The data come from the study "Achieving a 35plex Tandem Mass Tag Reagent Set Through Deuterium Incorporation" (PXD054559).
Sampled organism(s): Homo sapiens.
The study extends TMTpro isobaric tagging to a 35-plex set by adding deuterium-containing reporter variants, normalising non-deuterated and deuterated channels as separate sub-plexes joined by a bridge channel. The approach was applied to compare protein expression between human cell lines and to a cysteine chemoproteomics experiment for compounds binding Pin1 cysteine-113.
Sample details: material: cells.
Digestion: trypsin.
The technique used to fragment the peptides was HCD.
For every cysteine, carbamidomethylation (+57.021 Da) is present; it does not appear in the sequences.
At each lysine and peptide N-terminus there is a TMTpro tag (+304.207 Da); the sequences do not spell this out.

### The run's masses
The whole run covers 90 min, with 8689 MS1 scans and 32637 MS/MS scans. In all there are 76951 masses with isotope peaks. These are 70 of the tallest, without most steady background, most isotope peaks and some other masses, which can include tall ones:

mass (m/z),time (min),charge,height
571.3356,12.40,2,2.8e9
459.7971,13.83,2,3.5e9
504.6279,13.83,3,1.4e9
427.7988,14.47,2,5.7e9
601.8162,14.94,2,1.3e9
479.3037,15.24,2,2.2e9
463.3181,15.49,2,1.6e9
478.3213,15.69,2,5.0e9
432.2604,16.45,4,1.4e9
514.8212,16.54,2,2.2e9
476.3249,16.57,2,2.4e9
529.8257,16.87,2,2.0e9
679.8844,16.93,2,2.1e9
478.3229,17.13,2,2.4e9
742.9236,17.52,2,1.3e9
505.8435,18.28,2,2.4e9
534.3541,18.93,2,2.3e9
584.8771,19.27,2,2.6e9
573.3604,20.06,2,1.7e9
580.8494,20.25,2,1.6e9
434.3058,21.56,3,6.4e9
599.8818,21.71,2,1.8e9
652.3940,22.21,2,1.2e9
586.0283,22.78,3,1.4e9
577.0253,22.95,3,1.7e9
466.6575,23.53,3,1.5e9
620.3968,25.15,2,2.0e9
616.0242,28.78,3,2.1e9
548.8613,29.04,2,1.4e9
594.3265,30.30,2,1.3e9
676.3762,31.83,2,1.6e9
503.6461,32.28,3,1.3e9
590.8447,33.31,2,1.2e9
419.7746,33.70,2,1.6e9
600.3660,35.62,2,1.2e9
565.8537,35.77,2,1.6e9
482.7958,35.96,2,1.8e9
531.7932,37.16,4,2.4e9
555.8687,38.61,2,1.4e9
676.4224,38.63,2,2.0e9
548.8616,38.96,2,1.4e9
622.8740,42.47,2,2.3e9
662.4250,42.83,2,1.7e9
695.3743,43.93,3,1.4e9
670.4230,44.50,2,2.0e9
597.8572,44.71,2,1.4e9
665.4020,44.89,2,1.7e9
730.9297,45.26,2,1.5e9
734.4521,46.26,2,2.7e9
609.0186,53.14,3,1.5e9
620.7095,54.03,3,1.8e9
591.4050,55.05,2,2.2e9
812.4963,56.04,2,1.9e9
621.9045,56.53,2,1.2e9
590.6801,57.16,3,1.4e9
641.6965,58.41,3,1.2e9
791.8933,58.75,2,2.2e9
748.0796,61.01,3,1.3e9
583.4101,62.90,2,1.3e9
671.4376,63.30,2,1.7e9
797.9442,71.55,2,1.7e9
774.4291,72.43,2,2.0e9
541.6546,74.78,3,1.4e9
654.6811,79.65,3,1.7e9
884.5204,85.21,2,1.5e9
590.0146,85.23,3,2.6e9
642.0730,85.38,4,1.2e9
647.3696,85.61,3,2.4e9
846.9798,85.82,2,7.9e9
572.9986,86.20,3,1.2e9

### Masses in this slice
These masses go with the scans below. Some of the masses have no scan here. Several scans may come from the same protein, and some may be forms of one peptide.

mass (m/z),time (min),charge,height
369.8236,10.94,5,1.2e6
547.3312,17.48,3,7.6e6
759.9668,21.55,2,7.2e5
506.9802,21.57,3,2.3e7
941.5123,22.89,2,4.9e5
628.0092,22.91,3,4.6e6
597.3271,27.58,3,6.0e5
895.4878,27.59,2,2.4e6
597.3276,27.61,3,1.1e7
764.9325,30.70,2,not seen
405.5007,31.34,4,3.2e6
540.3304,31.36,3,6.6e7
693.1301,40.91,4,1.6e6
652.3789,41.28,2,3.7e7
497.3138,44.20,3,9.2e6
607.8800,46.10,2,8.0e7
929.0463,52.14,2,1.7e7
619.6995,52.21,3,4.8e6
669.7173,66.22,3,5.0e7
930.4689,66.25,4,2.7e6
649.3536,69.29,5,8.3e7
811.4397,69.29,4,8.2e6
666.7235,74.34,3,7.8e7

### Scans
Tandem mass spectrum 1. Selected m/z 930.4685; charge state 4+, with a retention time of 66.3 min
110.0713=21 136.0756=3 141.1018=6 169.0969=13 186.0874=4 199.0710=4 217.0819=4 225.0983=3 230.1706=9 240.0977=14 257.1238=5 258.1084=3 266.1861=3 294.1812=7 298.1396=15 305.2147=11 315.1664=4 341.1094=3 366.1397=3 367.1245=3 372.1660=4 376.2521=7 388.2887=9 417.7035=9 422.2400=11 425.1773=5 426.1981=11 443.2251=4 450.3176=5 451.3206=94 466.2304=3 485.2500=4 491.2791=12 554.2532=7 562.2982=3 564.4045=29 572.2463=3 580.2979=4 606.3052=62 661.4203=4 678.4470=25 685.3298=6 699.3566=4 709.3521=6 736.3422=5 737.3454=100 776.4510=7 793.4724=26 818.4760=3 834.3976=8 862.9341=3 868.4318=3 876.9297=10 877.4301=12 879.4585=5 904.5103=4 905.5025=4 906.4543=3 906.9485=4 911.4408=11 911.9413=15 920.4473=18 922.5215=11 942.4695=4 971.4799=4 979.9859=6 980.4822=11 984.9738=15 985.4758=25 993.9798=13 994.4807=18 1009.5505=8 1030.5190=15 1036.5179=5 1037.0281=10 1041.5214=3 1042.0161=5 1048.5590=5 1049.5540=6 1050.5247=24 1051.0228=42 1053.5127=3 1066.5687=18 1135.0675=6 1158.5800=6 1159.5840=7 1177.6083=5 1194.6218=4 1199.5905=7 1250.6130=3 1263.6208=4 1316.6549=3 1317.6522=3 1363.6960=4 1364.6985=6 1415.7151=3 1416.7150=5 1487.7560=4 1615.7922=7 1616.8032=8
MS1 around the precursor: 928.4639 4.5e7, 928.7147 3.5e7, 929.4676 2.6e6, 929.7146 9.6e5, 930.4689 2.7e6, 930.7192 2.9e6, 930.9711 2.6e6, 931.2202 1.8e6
Assignment: ADDMPPVQGTVAEHSFLPAEQQGSEDNLK
Est. probability: 0.99
From: Biorientation of chromosomes in cell division protein 1-like 1 (BOD1L1, Q8NFC6)
Assigned peaks: 110.0713 imm H; 141.1018 PA-CO internal; 169.0969 PA internal; 186.0874 QG internal; 199.0710 SE-H2O internal; 217.0819 SE internal; 225.0983 HS internal; 240.0977 EQ-H2O internal; 257.1238 QQ internal; 258.1084 EQ internal; 294.1812 PPV internal; 298.1396 PAE internal; 305.2147 cleaved tag; 372.1660 HSF internal; 376.2521 b1+; 422.2400 PPVQ internal; 425.1773 AEHS internal; 426.1981 PAEQ internal; 451.3206 y1+; 485.2500 HSFL internal; 491.2791 b2+; 554.2532 PAEQQ internal; 564.4045 y2+; 606.3052 b3+; 661.4203 y3-NH3+; 678.4470 y3+; 709.3521 a4+; 737.3454 b4+; 776.4510 y4-NH3+; 793.4724 y4+; 834.3976 b5+; 876.9297 b14++; 877.4301 b14++ M+1; 904.5103 y5-H2O+; 911.4408 b15-H2O++; 911.9413 b15-NH3++; 920.4473 b15++; 922.5215 y5+; 984.9738 b16-H2O++; 985.4758 b16-NH3++; 993.9798 b16++; 994.4807 b16++ M+1; 1009.5505 y6+; 1030.5190 b7+; 1041.5214 b17-H2O++; 1042.0161 b17-NH3++; 1048.5590 y7-H2O+; 1050.5247 b17++; 1051.0228 b17++ M+1; 1066.5687 y7+; 1158.5800 b8+; 1159.5840 b8+ M+1; 1177.6083 y8-NH3+; 1194.6218 y8+; 1316.6549 b10+; 1317.6522 b10+ M+1; 1415.7151 b11+; 1416.7150 b11+ M+1; 1615.7922 b13+; 1616.8032 b13+ M+1

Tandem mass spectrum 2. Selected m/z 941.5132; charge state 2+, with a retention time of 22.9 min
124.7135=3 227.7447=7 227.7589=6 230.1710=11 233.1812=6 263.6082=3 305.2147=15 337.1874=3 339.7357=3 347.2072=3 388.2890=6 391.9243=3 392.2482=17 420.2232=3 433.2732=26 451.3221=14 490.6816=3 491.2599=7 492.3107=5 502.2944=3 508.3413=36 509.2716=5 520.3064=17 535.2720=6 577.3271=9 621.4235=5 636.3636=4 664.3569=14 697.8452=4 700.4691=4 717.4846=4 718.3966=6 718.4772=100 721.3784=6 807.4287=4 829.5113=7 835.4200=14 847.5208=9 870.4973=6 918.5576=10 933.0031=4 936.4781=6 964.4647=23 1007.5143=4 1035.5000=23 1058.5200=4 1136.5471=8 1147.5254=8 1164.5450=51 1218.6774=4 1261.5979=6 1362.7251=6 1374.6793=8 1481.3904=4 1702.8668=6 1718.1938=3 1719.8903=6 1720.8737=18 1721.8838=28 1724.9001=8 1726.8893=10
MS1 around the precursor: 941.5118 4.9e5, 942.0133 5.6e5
Assignment: SQGSGNEAEPLGK
Est. probability: 0.99
From: SPATS2-like protein (SPATS2L, Q9NUQ6)
Assigned peaks: 305.2147 cleaved tag; 392.2482 b1+; 451.3221 y1+; 492.3107 a2+; 502.2944 b2-H2O+; 508.3413 y2+; 520.3064 b2+; 577.3271 b3+; 621.4235 y3+; 636.3636 a4+; 664.3569 b4+; 700.4691 y4-H2O+; 718.4772 y4+; 721.3784 b5+; 807.4287 a6+; 829.5113 y5-H2O+; 835.4200 b6+; 847.5208 y5+; 918.5576 y6+; 933.0031 prec-NH3++; 964.4647 b7+; 1007.5143 a8+; 1035.5000 b8+; 1136.5471 a9+; 1147.5254 b9-NH3+; 1164.5450 b9+; 1218.6774 y9+; 1261.5979 b10+; 1362.7251 y11+; 1374.6793 b11+

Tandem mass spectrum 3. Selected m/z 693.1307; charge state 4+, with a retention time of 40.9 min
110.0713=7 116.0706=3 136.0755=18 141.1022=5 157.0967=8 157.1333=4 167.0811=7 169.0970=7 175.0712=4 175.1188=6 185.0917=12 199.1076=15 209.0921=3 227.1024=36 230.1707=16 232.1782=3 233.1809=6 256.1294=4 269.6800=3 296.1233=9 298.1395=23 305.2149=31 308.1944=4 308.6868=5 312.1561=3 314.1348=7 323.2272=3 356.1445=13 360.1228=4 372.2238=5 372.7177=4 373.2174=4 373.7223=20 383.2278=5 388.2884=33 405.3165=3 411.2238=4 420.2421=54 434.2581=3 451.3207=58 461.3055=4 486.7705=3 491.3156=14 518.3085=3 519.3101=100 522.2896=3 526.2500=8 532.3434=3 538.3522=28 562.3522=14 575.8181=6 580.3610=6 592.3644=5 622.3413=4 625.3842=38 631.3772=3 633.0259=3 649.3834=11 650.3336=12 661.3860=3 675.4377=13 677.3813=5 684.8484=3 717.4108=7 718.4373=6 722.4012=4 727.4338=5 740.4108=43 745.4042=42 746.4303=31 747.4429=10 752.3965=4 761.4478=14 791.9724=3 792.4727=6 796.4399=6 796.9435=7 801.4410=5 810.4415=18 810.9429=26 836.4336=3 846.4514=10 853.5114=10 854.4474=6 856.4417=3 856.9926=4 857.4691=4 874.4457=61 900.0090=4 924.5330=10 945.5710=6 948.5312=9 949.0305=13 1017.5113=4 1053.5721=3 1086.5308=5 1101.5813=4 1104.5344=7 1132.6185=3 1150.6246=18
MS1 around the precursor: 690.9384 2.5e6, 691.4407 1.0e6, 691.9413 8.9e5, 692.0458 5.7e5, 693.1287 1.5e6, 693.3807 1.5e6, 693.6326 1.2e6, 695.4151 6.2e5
Assignment: DVPEEPSEKPEALDSSK
Est. probability: 0.99
From: Zinc finger FYVE domain-containing protein 26 (ZFYVE26, Q68DK2)
Assigned peaks: 157.0967 PS-CO internal; 167.0811 PS-H2O internal; 175.0712 SS internal; 185.0917 PS internal; 199.1076 PE-CO internal; 209.0921 PE-H2O internal; 227.1024 PE internal; 269.6800 y2++; 296.1233 EPS-H2O internal; 298.1395 PEA internal; 305.2149 cleaved tag; 314.1348 EPS internal; 356.1445 PEE internal; 411.2238 PEAL internal; 420.2421 b1+; 451.3207 y1+; 491.3156 a2+; 519.3101 b2+; 526.2500 PEALD internal; 538.3522 y2+; 562.3522 EK internal; 575.8181 y8++; 625.3842 y3+; 631.3772 SEK-H2O internal; 649.3834 SEK internal; 717.4108 a4+; 722.4012 y4-H2O+; 740.4108 y4+; 745.4042 b4+; 791.9724 y9++; 792.4727 y9++ M+1; 801.4410 b9-H2O++; 810.4415 b9++; 810.9429 b9++ M+1; 846.4514 a5+; 856.4417 b5-H2O+; 874.4457 b5+; 900.0090 y11++; 924.5330 y6+; 948.5312 y12++; 949.0305 y12++ M+1; 1053.5721 y7+; 1132.6185 y8-H2O+; 1150.6246 y8+

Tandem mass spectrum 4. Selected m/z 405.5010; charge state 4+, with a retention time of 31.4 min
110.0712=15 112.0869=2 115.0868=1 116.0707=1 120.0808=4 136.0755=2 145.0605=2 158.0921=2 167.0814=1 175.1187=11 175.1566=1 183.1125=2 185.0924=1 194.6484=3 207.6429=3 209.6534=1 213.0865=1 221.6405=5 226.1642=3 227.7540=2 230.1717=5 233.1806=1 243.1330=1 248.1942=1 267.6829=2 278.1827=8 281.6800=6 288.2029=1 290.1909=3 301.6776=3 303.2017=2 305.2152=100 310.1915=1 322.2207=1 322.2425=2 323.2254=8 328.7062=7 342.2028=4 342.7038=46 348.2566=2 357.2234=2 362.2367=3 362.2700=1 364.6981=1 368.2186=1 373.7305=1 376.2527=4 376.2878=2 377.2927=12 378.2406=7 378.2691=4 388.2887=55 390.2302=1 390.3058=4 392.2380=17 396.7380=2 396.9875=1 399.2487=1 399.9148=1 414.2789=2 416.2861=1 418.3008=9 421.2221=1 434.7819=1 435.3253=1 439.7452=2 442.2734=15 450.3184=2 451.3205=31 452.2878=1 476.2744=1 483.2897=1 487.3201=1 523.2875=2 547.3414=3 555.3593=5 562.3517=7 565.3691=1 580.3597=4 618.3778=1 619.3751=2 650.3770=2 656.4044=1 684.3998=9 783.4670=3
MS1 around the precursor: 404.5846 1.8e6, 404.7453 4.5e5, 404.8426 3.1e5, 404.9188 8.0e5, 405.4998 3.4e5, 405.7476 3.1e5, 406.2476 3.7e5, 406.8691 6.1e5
Assignment: HLEVISGQK
Est. probability: 0.95
From: Protein CIP2A (CIP2A, Q8TCG1)
Assigned peaks: 110.0712 imm H; 221.6405 b1++; 226.1642 y1++; 278.1827 b2++; 281.6800 y2-NH3++; 290.1909 y2++; 305.2152 cleaved tag; 310.1915 y3-NH3++; 342.2028 LEV internal; 342.7038 b3++; 392.2380 b4++; 414.2789 a1+; 442.2734 b1+; 451.3205 y1+; 483.2897 b6-H2O++; 555.3593 b2+; 562.3517 y2-NH3+; 580.3597 y8-H2O++; 619.3751 y3-NH3+; 656.4044 a3+; 684.3998 b3+; 783.4670 b4+

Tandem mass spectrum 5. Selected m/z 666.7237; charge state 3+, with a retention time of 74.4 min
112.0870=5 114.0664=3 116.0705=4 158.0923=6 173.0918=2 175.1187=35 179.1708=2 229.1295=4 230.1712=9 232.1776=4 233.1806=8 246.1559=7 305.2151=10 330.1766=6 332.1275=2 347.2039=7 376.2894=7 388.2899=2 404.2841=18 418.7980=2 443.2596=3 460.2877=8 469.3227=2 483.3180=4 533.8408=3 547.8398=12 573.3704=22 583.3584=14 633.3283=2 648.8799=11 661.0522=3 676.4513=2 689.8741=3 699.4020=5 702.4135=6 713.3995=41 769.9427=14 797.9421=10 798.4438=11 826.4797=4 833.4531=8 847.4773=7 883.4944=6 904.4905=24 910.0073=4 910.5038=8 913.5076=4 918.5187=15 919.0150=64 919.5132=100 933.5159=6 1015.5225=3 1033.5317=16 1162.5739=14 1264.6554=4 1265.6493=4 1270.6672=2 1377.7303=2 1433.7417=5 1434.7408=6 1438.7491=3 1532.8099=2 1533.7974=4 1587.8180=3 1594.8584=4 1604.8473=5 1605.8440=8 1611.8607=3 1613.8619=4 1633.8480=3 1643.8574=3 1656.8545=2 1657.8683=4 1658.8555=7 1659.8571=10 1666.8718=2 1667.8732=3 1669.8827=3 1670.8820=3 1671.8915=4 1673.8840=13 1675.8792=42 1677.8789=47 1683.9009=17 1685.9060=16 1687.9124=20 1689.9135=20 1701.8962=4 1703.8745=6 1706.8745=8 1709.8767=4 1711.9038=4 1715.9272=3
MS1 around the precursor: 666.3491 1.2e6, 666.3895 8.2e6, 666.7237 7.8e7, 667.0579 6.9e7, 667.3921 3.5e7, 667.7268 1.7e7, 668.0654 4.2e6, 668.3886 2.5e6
Assignment: VKEEAMEILTAR
Est. probability: 0.99
From: SPATS2-like protein (SPATS2L, Q9NUQ6)
Assigned peaks: 112.0870 imm R-NH3; 158.0923 y1-NH3+; 175.1187 y1+; 229.1295 y2-NH3+; 246.1559 y2+; 305.2151 cleaved tag; 330.1766 y3-NH3+; 332.1275 EAM internal; 347.2039 y3+; 376.2894 a1+; 404.2841 b1+; 418.7980 b2++; 443.2596 y4-NH3+; 460.2877 y4+; 483.3180 b3++; 547.8398 b4++; 573.3704 y5+; 583.3584 b5++; 648.8799 b6++; 661.0522 prec-NH3+++; 702.4135 y6+; 713.3995 b7++; 769.9427 b8++; 797.9421 y11++; 798.4438 y11++ M+1; 826.4797 b9++; 833.4531 y7+; 904.4905 y8+; 1015.5225 y9-H2O+; 1033.5317 y9+; 1162.5739 y10+; 1594.8584 y11+

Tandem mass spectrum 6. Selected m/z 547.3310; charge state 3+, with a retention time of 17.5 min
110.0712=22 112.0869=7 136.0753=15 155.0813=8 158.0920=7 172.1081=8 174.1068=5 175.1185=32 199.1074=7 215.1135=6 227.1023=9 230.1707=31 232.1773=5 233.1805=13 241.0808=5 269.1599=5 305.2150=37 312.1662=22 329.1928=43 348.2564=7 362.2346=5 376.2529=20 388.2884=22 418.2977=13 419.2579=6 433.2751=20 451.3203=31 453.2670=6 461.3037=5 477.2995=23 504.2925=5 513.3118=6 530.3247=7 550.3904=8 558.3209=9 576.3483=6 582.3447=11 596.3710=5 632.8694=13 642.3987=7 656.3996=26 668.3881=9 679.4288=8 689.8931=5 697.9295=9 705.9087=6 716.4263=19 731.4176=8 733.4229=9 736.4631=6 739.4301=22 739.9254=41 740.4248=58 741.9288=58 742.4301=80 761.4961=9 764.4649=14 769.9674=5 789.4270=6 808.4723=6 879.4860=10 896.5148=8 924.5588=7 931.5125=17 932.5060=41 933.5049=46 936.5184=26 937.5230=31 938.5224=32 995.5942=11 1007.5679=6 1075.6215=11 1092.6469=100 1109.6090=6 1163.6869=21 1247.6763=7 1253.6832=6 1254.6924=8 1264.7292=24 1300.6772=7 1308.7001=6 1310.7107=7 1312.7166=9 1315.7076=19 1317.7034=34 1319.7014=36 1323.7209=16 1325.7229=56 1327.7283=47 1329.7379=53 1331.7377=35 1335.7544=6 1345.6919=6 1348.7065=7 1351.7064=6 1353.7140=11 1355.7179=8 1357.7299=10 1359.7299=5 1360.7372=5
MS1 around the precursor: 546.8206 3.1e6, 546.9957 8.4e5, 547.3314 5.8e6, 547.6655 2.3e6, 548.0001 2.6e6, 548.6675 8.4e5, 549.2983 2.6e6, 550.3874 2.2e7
Assignment: ATAPAYKPGR
Est. probability: 0.99
From: Biorientation of chromosomes in cell division protein 1-like 1 (BOD1L1, Q8NFC6)
Assigned peaks: 112.0869 imm R-NH3; 136.0753 imm Y; 158.0920 y1-NH3+; 175.1185 y1+; 215.1135 y2-NH3+; 305.2150 cleaved tag; 312.1662 y3-NH3+; 329.1928 y3+; 348.2564 a1+; 376.2529 b1+; 477.2995 b2+; 530.3247 b3-H2O+; 582.3447 y8++; 632.8694 y9++; 656.3996 b7++; 716.4263 b5+; 761.4961 y4+; 764.4649 PAYK internal; 879.4860 b6+; 924.5588 y5+; 995.5942 y6+; 1075.6215 y7-NH3+; 1092.6469 y7+; 1163.6869 y8+; 1264.7292 y9+

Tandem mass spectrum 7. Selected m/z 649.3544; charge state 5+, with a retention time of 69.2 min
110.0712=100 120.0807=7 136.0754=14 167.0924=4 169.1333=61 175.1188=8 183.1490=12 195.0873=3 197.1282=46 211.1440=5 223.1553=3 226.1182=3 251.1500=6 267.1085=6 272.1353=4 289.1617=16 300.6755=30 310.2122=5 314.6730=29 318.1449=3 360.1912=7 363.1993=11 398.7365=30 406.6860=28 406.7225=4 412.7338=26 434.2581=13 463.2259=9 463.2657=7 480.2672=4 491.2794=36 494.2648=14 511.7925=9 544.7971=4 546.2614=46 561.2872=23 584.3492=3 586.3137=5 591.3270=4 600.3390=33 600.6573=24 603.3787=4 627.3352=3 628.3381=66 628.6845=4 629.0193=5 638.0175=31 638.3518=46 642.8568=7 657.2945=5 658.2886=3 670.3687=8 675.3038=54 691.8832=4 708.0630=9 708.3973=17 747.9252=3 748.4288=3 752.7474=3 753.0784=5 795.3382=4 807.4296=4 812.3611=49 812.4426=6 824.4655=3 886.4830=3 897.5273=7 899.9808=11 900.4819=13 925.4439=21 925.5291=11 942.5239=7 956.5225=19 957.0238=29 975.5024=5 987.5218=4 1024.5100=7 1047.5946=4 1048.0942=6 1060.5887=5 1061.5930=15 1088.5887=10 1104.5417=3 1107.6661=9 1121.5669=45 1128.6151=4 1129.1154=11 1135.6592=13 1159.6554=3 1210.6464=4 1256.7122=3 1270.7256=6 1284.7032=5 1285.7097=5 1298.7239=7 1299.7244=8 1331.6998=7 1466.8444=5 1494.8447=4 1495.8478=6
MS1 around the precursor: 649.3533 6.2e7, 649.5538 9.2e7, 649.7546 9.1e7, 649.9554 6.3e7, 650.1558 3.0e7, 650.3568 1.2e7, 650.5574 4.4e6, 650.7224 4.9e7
Assignment: EGHPVYPQLRPGYIPIPVLHEGAENR
Est. probability: 0.99
From: BAG family molecular chaperone regulator 3 (BAG3, O95817)
Assigned peaks: 110.0712 imm H; 136.0754 imm Y; 167.0924 GH-CO internal; 169.1333 PV-CO internal; 175.1188 y1+; 183.1490 IP-CO internal; 195.0873 GH internal; 197.1282 PV internal; 211.1440 IP internal; 223.1553 LH-CO internal; 226.1182 PQ internal; 251.1500 LH internal; 267.1085 HE internal; 272.1353 y2-NH3+; 289.1617 y2+; 310.2122 IPV internal; 314.6730 b3++; 318.1449 PGY internal; 360.1912 PVY internal; 363.1993 b4++; 406.6860 y7++; 412.7338 b5++; 434.2581 b1+; 463.2259 y8++; 491.2794 b2+; 494.2648 b6++; 546.2614 y5+; 561.2872 y10++; 600.3390 a3+; 628.3381 b3+; 638.0175 b14+++; 638.3518 b14+++ M+1; 657.2945 y6-H2O+; 670.3687 b15+++; 675.3038 y6+; 708.0630 b16+++; 708.3973 b16+++ M+1; 752.7474 y20+++; 753.0784 y20+++ M+1; 795.3382 y7-NH3+; 812.3611 y7+; 824.4655 b5+; 899.9808 b13++; 900.4819 b13++ M+1; 925.4439 y8+; 942.5239 b23+++; 956.5225 b14++; 957.0238 b14++ M+1; 987.5218 b6+; 1024.5100 y9+; 1061.5930 b16++; 1104.5417 y10-NH3+; 1121.5669 y10+; 1128.6151 y20++; 1159.6554 b18++; 1331.6998 y12+

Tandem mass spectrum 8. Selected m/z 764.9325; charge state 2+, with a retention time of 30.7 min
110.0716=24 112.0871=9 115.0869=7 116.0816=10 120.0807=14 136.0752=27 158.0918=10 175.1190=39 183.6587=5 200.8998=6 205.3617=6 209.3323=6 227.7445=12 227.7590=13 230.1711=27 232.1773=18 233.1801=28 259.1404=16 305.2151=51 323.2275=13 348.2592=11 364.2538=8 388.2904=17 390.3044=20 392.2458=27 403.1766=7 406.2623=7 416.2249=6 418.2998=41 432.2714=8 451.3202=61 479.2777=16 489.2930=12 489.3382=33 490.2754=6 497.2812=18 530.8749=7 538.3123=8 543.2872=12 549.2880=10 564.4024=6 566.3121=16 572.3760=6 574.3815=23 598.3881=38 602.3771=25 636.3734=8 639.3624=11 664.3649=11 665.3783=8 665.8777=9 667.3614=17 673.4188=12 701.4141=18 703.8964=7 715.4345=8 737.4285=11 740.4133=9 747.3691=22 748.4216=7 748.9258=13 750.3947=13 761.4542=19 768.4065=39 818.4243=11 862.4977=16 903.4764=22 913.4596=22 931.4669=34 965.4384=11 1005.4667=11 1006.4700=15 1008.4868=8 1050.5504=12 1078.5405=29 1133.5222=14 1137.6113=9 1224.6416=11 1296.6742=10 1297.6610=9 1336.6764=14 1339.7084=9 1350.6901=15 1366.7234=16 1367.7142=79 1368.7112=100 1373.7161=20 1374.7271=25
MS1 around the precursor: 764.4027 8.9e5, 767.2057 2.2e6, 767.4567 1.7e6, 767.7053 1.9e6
Assignment: SSSTTYFK
Est. probability: 0.99
From: Adhesion G-protein coupled receptor G6 (ADGRG6, Q86SQ4)
Assigned peaks: 120.0807 imm F; 136.0752 imm Y; 305.2151 cleaved tag; 364.2538 a1+; 392.2458 b1+; 451.3202 y1+; 479.2777 b2+; 538.3123 a3+; 566.3121 b3+; 598.3881 y2+; 639.3624 a4+; 667.3614 b4+; 740.4133 a5+; 750.3947 b5-H2O+; 761.4542 y3+; 768.4065 b5+; 862.4977 y4+; 903.4764 a6+; 913.4596 b6-H2O+; 931.4669 b6+; 1078.5405 b7+; 1137.6113 y7+

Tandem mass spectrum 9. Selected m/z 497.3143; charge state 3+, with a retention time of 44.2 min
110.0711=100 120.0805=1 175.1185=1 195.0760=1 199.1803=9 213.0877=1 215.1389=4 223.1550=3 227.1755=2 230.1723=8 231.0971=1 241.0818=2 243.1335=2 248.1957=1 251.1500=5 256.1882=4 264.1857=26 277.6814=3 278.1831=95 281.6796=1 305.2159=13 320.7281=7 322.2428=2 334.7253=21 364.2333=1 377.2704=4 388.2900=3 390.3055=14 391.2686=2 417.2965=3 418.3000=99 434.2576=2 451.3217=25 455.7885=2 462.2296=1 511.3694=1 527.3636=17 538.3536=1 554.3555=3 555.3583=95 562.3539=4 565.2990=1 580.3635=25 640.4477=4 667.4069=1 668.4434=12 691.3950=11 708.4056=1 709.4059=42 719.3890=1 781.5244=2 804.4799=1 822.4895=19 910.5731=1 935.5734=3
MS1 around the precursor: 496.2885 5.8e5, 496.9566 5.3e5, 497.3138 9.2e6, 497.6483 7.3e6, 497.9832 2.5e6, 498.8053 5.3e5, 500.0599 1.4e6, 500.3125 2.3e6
Assignment: LHLIEEK
Est. probability: 0.55
Also possible: LHILEEK, probability 0.35
These differ only by I and L, which have the same mass.
From: Threonine--tRNA ligase, mitochondrial (TARS2, Q9BW92) (or a close relative)
Assigned peaks under the best match: 110.0711 imm H; 199.1803 LI-CO internal; 215.1389 IE-CO internal; 223.1550 HL-CO internal; 227.1755 LI internal; 243.1335 IE internal; 251.1500 HL internal; 278.1831 b2++; 281.6796 y2-H2O++; 305.2159 cleaved tag; 334.7253 b3++; 364.2333 HLI internal; 390.3055 a1+; 391.2686 b4++; 418.3000 b1+; 451.3217 y1+; 455.7885 b5++; 527.3636 a2+; 555.3583 b2+; 562.3539 y2-H2O+; 580.3635 y2+; 640.4477 a3+; 668.4434 b3+; 691.3950 y3-H2O+; 709.4059 y3+; 781.5244 b4+; 804.4799 y4-H2O+; 822.4895 y4+; 910.5731 b5+; 935.5734 y5+

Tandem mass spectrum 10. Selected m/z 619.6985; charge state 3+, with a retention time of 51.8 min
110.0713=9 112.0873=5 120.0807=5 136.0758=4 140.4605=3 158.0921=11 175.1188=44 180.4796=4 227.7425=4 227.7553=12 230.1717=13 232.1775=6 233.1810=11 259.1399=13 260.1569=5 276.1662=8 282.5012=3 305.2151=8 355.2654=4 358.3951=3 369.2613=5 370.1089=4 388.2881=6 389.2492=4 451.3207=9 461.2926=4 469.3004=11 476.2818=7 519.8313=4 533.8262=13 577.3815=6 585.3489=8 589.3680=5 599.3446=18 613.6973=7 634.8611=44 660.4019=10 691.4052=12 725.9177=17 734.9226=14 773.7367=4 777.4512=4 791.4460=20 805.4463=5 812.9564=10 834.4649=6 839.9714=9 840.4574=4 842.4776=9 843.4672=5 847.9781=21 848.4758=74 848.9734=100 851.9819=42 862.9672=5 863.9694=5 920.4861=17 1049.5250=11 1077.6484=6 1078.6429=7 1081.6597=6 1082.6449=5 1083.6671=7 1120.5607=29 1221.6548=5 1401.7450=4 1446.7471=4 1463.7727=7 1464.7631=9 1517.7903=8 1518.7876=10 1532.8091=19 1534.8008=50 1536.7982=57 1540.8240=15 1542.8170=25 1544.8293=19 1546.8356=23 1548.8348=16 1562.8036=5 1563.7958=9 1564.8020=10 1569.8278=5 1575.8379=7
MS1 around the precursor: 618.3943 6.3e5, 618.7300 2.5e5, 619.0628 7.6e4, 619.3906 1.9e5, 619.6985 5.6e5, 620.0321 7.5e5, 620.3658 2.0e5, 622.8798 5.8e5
Assignment: KAEEMALSLTR
Est. probability: 0.99
From: RanBP-type and C3HC4-type zinc finger-containing protein 1 (RBCK1, Q9BYM8)
Assigned peaks: 112.0873 imm R-NH3; 158.0921 y1-NH3+; 175.1188 y1+; 259.1399 y2-NH3+; 276.1662 y2+; 305.2151 cleaved tag; 369.2613 b1++; 389.2492 y3+; 469.3004 b3++; 476.2818 y4+; 533.8262 b4++; 589.3680 y5+; 599.3446 b5++; 613.6973 prec-H2O+++; 634.8611 b6++; 660.4019 y6+; 691.4052 b7++; 725.9177 b8-H2O++; 734.9226 b8++; 791.4460 y7+; 920.4861 y8+; 1049.5250 y9+; 1120.5607 y10+

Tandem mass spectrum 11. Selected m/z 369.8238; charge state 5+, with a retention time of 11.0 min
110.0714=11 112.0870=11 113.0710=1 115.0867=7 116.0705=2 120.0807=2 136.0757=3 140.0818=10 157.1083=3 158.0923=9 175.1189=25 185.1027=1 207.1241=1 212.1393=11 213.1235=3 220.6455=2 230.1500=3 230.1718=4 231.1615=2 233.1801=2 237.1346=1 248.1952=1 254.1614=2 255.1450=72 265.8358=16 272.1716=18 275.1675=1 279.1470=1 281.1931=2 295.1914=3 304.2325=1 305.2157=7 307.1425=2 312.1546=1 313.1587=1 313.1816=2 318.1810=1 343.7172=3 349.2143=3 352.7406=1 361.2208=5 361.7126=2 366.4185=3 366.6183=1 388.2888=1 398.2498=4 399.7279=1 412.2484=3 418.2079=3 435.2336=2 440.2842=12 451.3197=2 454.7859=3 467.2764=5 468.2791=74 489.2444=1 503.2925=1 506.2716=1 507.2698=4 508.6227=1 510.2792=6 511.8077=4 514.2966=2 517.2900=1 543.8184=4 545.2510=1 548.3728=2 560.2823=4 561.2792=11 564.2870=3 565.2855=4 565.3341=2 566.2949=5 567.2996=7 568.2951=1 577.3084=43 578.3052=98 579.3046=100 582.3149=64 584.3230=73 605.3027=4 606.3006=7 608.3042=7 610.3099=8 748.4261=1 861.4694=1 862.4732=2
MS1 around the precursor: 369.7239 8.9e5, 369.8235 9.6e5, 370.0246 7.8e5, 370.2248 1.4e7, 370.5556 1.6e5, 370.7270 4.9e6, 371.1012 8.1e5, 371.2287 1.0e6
Assignment: RQPHNGFRPK
Est. probability: 0.90
From: SPATS2-like protein (SPATS2L, Q9NUQ6)
Assigned peaks: 110.0714 imm H; 112.0870 imm R-NH3; 120.0807 imm F; 231.1615 b1++; 275.1675 b4+++; 295.1914 b2++; 305.2157 cleaved tag; 313.1816 b5+++; 343.7172 b3++; 352.7406 y3++; 366.4185 prec-NH3^5; 366.6183 prec-NH3^5 M+1; 412.2484 b4++; 451.3197 y1+; 454.7859 y5++; 503.2925 y6-NH3++; 511.8077 y6++; 548.3728 y2+

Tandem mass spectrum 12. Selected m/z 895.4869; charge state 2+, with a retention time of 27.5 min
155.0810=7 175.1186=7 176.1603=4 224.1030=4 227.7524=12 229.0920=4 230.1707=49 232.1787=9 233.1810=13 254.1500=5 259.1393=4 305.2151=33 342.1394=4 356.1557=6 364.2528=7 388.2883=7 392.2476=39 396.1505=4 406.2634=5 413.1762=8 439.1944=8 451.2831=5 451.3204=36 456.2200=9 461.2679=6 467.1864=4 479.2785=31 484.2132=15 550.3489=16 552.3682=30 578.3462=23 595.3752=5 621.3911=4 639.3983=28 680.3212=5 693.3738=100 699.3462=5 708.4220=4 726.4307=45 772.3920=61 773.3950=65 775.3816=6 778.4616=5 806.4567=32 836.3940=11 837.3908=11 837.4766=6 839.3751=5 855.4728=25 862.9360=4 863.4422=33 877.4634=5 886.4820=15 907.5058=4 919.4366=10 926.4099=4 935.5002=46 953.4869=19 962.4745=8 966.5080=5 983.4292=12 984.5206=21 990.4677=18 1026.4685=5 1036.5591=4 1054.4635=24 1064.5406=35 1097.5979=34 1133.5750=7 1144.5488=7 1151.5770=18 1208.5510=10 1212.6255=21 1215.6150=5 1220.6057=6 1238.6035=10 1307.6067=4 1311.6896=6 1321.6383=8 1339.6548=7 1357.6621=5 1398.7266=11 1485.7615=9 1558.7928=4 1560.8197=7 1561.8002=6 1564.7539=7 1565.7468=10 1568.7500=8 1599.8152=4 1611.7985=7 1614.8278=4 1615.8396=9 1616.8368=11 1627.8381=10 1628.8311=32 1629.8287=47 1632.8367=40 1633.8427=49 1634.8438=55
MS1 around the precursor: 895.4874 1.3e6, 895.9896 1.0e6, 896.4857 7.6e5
Assignment: SSVDLEESSTK
Est. probability: 0.99
From: Biorientation of chromosomes in cell division protein 1-like 1 (BOD1L1, Q8NFC6)
Assigned peaks: 305.2151 cleaved tag; 364.2528 a1+; 392.2476 b1+; 451.2831 a2+; 451.3204 y1+; 461.2679 b2-H2O+; 479.2785 b2+; 550.3489 a3+; 552.3682 y2+; 578.3462 b3+; 621.3911 y3-H2O+; 639.3983 y3+; 693.3738 b4+; 708.4220 y4-H2O+; 726.4307 y4+; 778.4616 a5+; 806.4567 b5+; 855.4728 y5+; 886.4820 prec-H2O++; 907.5058 a6+; 935.5002 b6+; 966.5080 y6-H2O+; 984.5206 y6+; 1064.5406 b7+; 1097.5979 y7+; 1151.5770 b8+; 1212.6255 y8+; 1220.6057 b9-H2O+; 1238.6035 b9+; 1311.6896 y9+; 1321.6383 b10-H2O+; 1339.6548 b10+; 1398.7266 y10+

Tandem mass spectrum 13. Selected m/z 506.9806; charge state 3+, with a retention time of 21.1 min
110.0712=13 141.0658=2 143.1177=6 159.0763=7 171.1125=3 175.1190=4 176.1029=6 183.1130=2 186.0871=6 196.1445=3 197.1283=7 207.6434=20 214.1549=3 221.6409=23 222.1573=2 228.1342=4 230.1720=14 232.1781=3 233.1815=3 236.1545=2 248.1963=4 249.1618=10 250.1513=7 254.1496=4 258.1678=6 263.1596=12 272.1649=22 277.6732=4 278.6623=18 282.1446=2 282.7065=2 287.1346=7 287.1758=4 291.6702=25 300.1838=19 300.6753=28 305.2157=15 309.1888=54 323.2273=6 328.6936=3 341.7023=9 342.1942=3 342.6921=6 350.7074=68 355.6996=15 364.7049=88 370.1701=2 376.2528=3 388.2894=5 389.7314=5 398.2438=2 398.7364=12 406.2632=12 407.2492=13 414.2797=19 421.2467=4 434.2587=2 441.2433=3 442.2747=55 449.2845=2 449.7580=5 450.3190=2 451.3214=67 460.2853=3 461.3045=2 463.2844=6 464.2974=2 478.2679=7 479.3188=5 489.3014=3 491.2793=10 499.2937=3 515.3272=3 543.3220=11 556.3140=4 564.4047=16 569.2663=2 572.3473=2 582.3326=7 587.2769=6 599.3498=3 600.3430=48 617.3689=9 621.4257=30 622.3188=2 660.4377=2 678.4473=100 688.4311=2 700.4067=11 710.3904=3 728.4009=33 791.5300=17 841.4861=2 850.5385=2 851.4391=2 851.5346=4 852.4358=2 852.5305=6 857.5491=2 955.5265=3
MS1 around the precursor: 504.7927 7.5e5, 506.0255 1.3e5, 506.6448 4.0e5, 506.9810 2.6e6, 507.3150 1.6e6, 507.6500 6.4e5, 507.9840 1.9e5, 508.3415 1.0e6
Assignment: HTGQIGGLK
Est. probability: 0.99
From: Threonine--tRNA ligase, mitochondrial (TARS2, Q9BW92)
Assigned peaks: 110.0712 imm H; 141.0658 TG-H2O internal; 143.1177 IG-CO internal; 159.0763 TG internal; 171.1125 IG internal; 186.0871 GQ internal; 221.6409 b1++; 228.1342 IGG internal; 263.1596 b2-H2O++; 272.1649 b2++; 282.7065 y2++; 287.1346 TGQ internal; 291.6702 b3-H2O++; 300.6753 b3++; 305.2157 cleaved tag; 355.6996 b4-H2O++; 364.7049 b4++; 414.2797 a1+; 421.2467 b5++; 441.2433 b6-NH3++; 442.2747 b1+; 449.7580 b6++; 451.3214 y1+; 478.2679 b7++; 515.3272 a2+; 543.3220 b2+; 564.4047 y2+; 572.3473 a3+; 582.3326 b3-H2O+; 600.3430 b3+; 621.4257 y3+; 660.4377 y4-H2O+; 678.4473 y4+; 700.4067 a4+; 710.3904 b4-H2O+; 728.4009 b4+; 791.5300 y5+; 841.4861 b5+; 955.5265 b7+

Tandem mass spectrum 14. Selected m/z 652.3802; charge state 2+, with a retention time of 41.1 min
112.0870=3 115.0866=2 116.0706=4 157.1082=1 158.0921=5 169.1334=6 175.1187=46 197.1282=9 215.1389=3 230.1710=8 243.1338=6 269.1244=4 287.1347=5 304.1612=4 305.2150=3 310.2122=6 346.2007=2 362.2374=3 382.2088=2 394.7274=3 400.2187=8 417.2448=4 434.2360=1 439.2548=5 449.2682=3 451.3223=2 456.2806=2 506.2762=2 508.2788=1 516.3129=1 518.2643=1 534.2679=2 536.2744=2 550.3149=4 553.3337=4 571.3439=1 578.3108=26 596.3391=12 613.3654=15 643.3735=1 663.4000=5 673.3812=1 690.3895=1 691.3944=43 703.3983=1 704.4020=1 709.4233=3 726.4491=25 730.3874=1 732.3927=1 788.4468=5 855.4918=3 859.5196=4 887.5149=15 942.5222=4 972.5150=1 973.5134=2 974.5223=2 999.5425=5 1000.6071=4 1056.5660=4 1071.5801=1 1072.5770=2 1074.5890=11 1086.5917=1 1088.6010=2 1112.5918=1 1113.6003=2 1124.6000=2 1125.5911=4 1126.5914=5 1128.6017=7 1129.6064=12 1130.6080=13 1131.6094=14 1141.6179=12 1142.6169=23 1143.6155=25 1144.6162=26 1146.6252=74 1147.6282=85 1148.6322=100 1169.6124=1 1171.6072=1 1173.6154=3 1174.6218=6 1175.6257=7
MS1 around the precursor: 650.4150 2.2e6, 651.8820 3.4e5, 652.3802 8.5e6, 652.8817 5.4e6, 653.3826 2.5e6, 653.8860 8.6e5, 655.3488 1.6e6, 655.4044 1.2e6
Assignment: GSELPVLER
Est. probability: 0.99
From: Threonine--tRNA ligase, mitochondrial (TARS2, Q9BW92)
Assigned peaks: 112.0870 imm R-NH3; 157.1082 y1-H2O+; 158.0921 y1-NH3+; 175.1187 y1+; 287.1347 y2-NH3+; 304.1612 y2+; 305.2150 cleaved tag; 310.2122 LPV internal; 362.2374 b1+; 400.2187 y3-NH3+; 417.2448 y3+; 439.2548 ELPV internal; 449.2682 b2+; 516.3129 y4+; 550.3149 a3+; 578.3108 b3+; 596.3391 y5-NH3+; 613.3654 y5+; 643.3735 prec-H2O++; 663.4000 a4+; 673.3812 b4-H2O+; 691.3944 b4+; 709.4233 y6-NH3+; 726.4491 y6+; 788.4468 b5+; 855.4918 y7+; 859.5196 a6+; 887.5149 b6+; 942.5222 y8+; 1000.6071 b7+

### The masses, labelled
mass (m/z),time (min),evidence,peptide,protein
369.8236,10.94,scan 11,RQPHNGFRPK,SPATS2L
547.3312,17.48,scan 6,ATAPAYKPGR,BOD1L1
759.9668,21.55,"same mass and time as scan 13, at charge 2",HTGQIGGLK,TARS2
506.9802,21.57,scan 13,HTGQIGGLK,TARS2
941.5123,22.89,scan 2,SQGSGNEAEPLGK,SPATS2L
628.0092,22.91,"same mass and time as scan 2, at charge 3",SQGSGNEAEPLGK,SPATS2L
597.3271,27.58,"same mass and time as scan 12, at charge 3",SSVDLEESSTK,BOD1L1
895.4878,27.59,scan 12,SSVDLEESSTK,BOD1L1
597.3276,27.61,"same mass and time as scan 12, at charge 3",SSVDLEESSTK,BOD1L1
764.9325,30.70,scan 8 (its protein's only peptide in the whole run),SSSTTYFK,ADGRG6 (rests on one peptide)
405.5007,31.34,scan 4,HLEVISGQK,CIP2A
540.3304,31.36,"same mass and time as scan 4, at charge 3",HLEVISGQK,CIP2A
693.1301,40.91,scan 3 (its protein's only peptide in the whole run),DVPEEPSEKPEALDSSK,ZFYVE26 (rests on one peptide)
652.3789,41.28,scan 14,GSELPVLER,TARS2
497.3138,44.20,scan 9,LHLIEEK (I or L uncertain),TARS2 (or a close relative)
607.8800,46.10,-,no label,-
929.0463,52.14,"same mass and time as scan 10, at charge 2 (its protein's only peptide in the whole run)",KAEEMALSLTR,RBCK1 (rests on one peptide)
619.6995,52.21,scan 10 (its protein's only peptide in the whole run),KAEEMALSLTR,RBCK1 (rests on one peptide)
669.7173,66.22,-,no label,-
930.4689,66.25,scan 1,ADDMPPVQGTVAEHSFLPAEQQGSEDNLK,BOD1L1
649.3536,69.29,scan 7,EGHPVYPQLRPGYIPIPVLHEGAENR,BAG3
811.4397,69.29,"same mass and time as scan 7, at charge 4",EGHPVYPQLRPGYIPIPVLHEGAENR,BAG3
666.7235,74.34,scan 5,VKEEAMEILTAR,SPATS2L

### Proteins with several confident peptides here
- Scans 1, 6 and 12: 3 peptides of Biorientation of chromosomes in cell division protein 1-like 1 (BOD1L1, Q8NFC6). These scans cover residues 537-547, 1176-1185 and 2536-2564 of its 3051 residues.
- Scans 2, 5 and 11: 3 peptides of SPATS2-like protein (SPATS2L, Q9NUQ6). These scans cover residues 278-289, 452-464 and 473-482 of its 558 residues.
- Scans 9, 13 and 14: 3 peptides of Threonine--tRNA ligase, mitochondrial (TARS2, Q9BW92). These scans cover residues 175-183, 216-222 and 247-255 of its 718 residues. 1 of the peptides could also come from a close relative.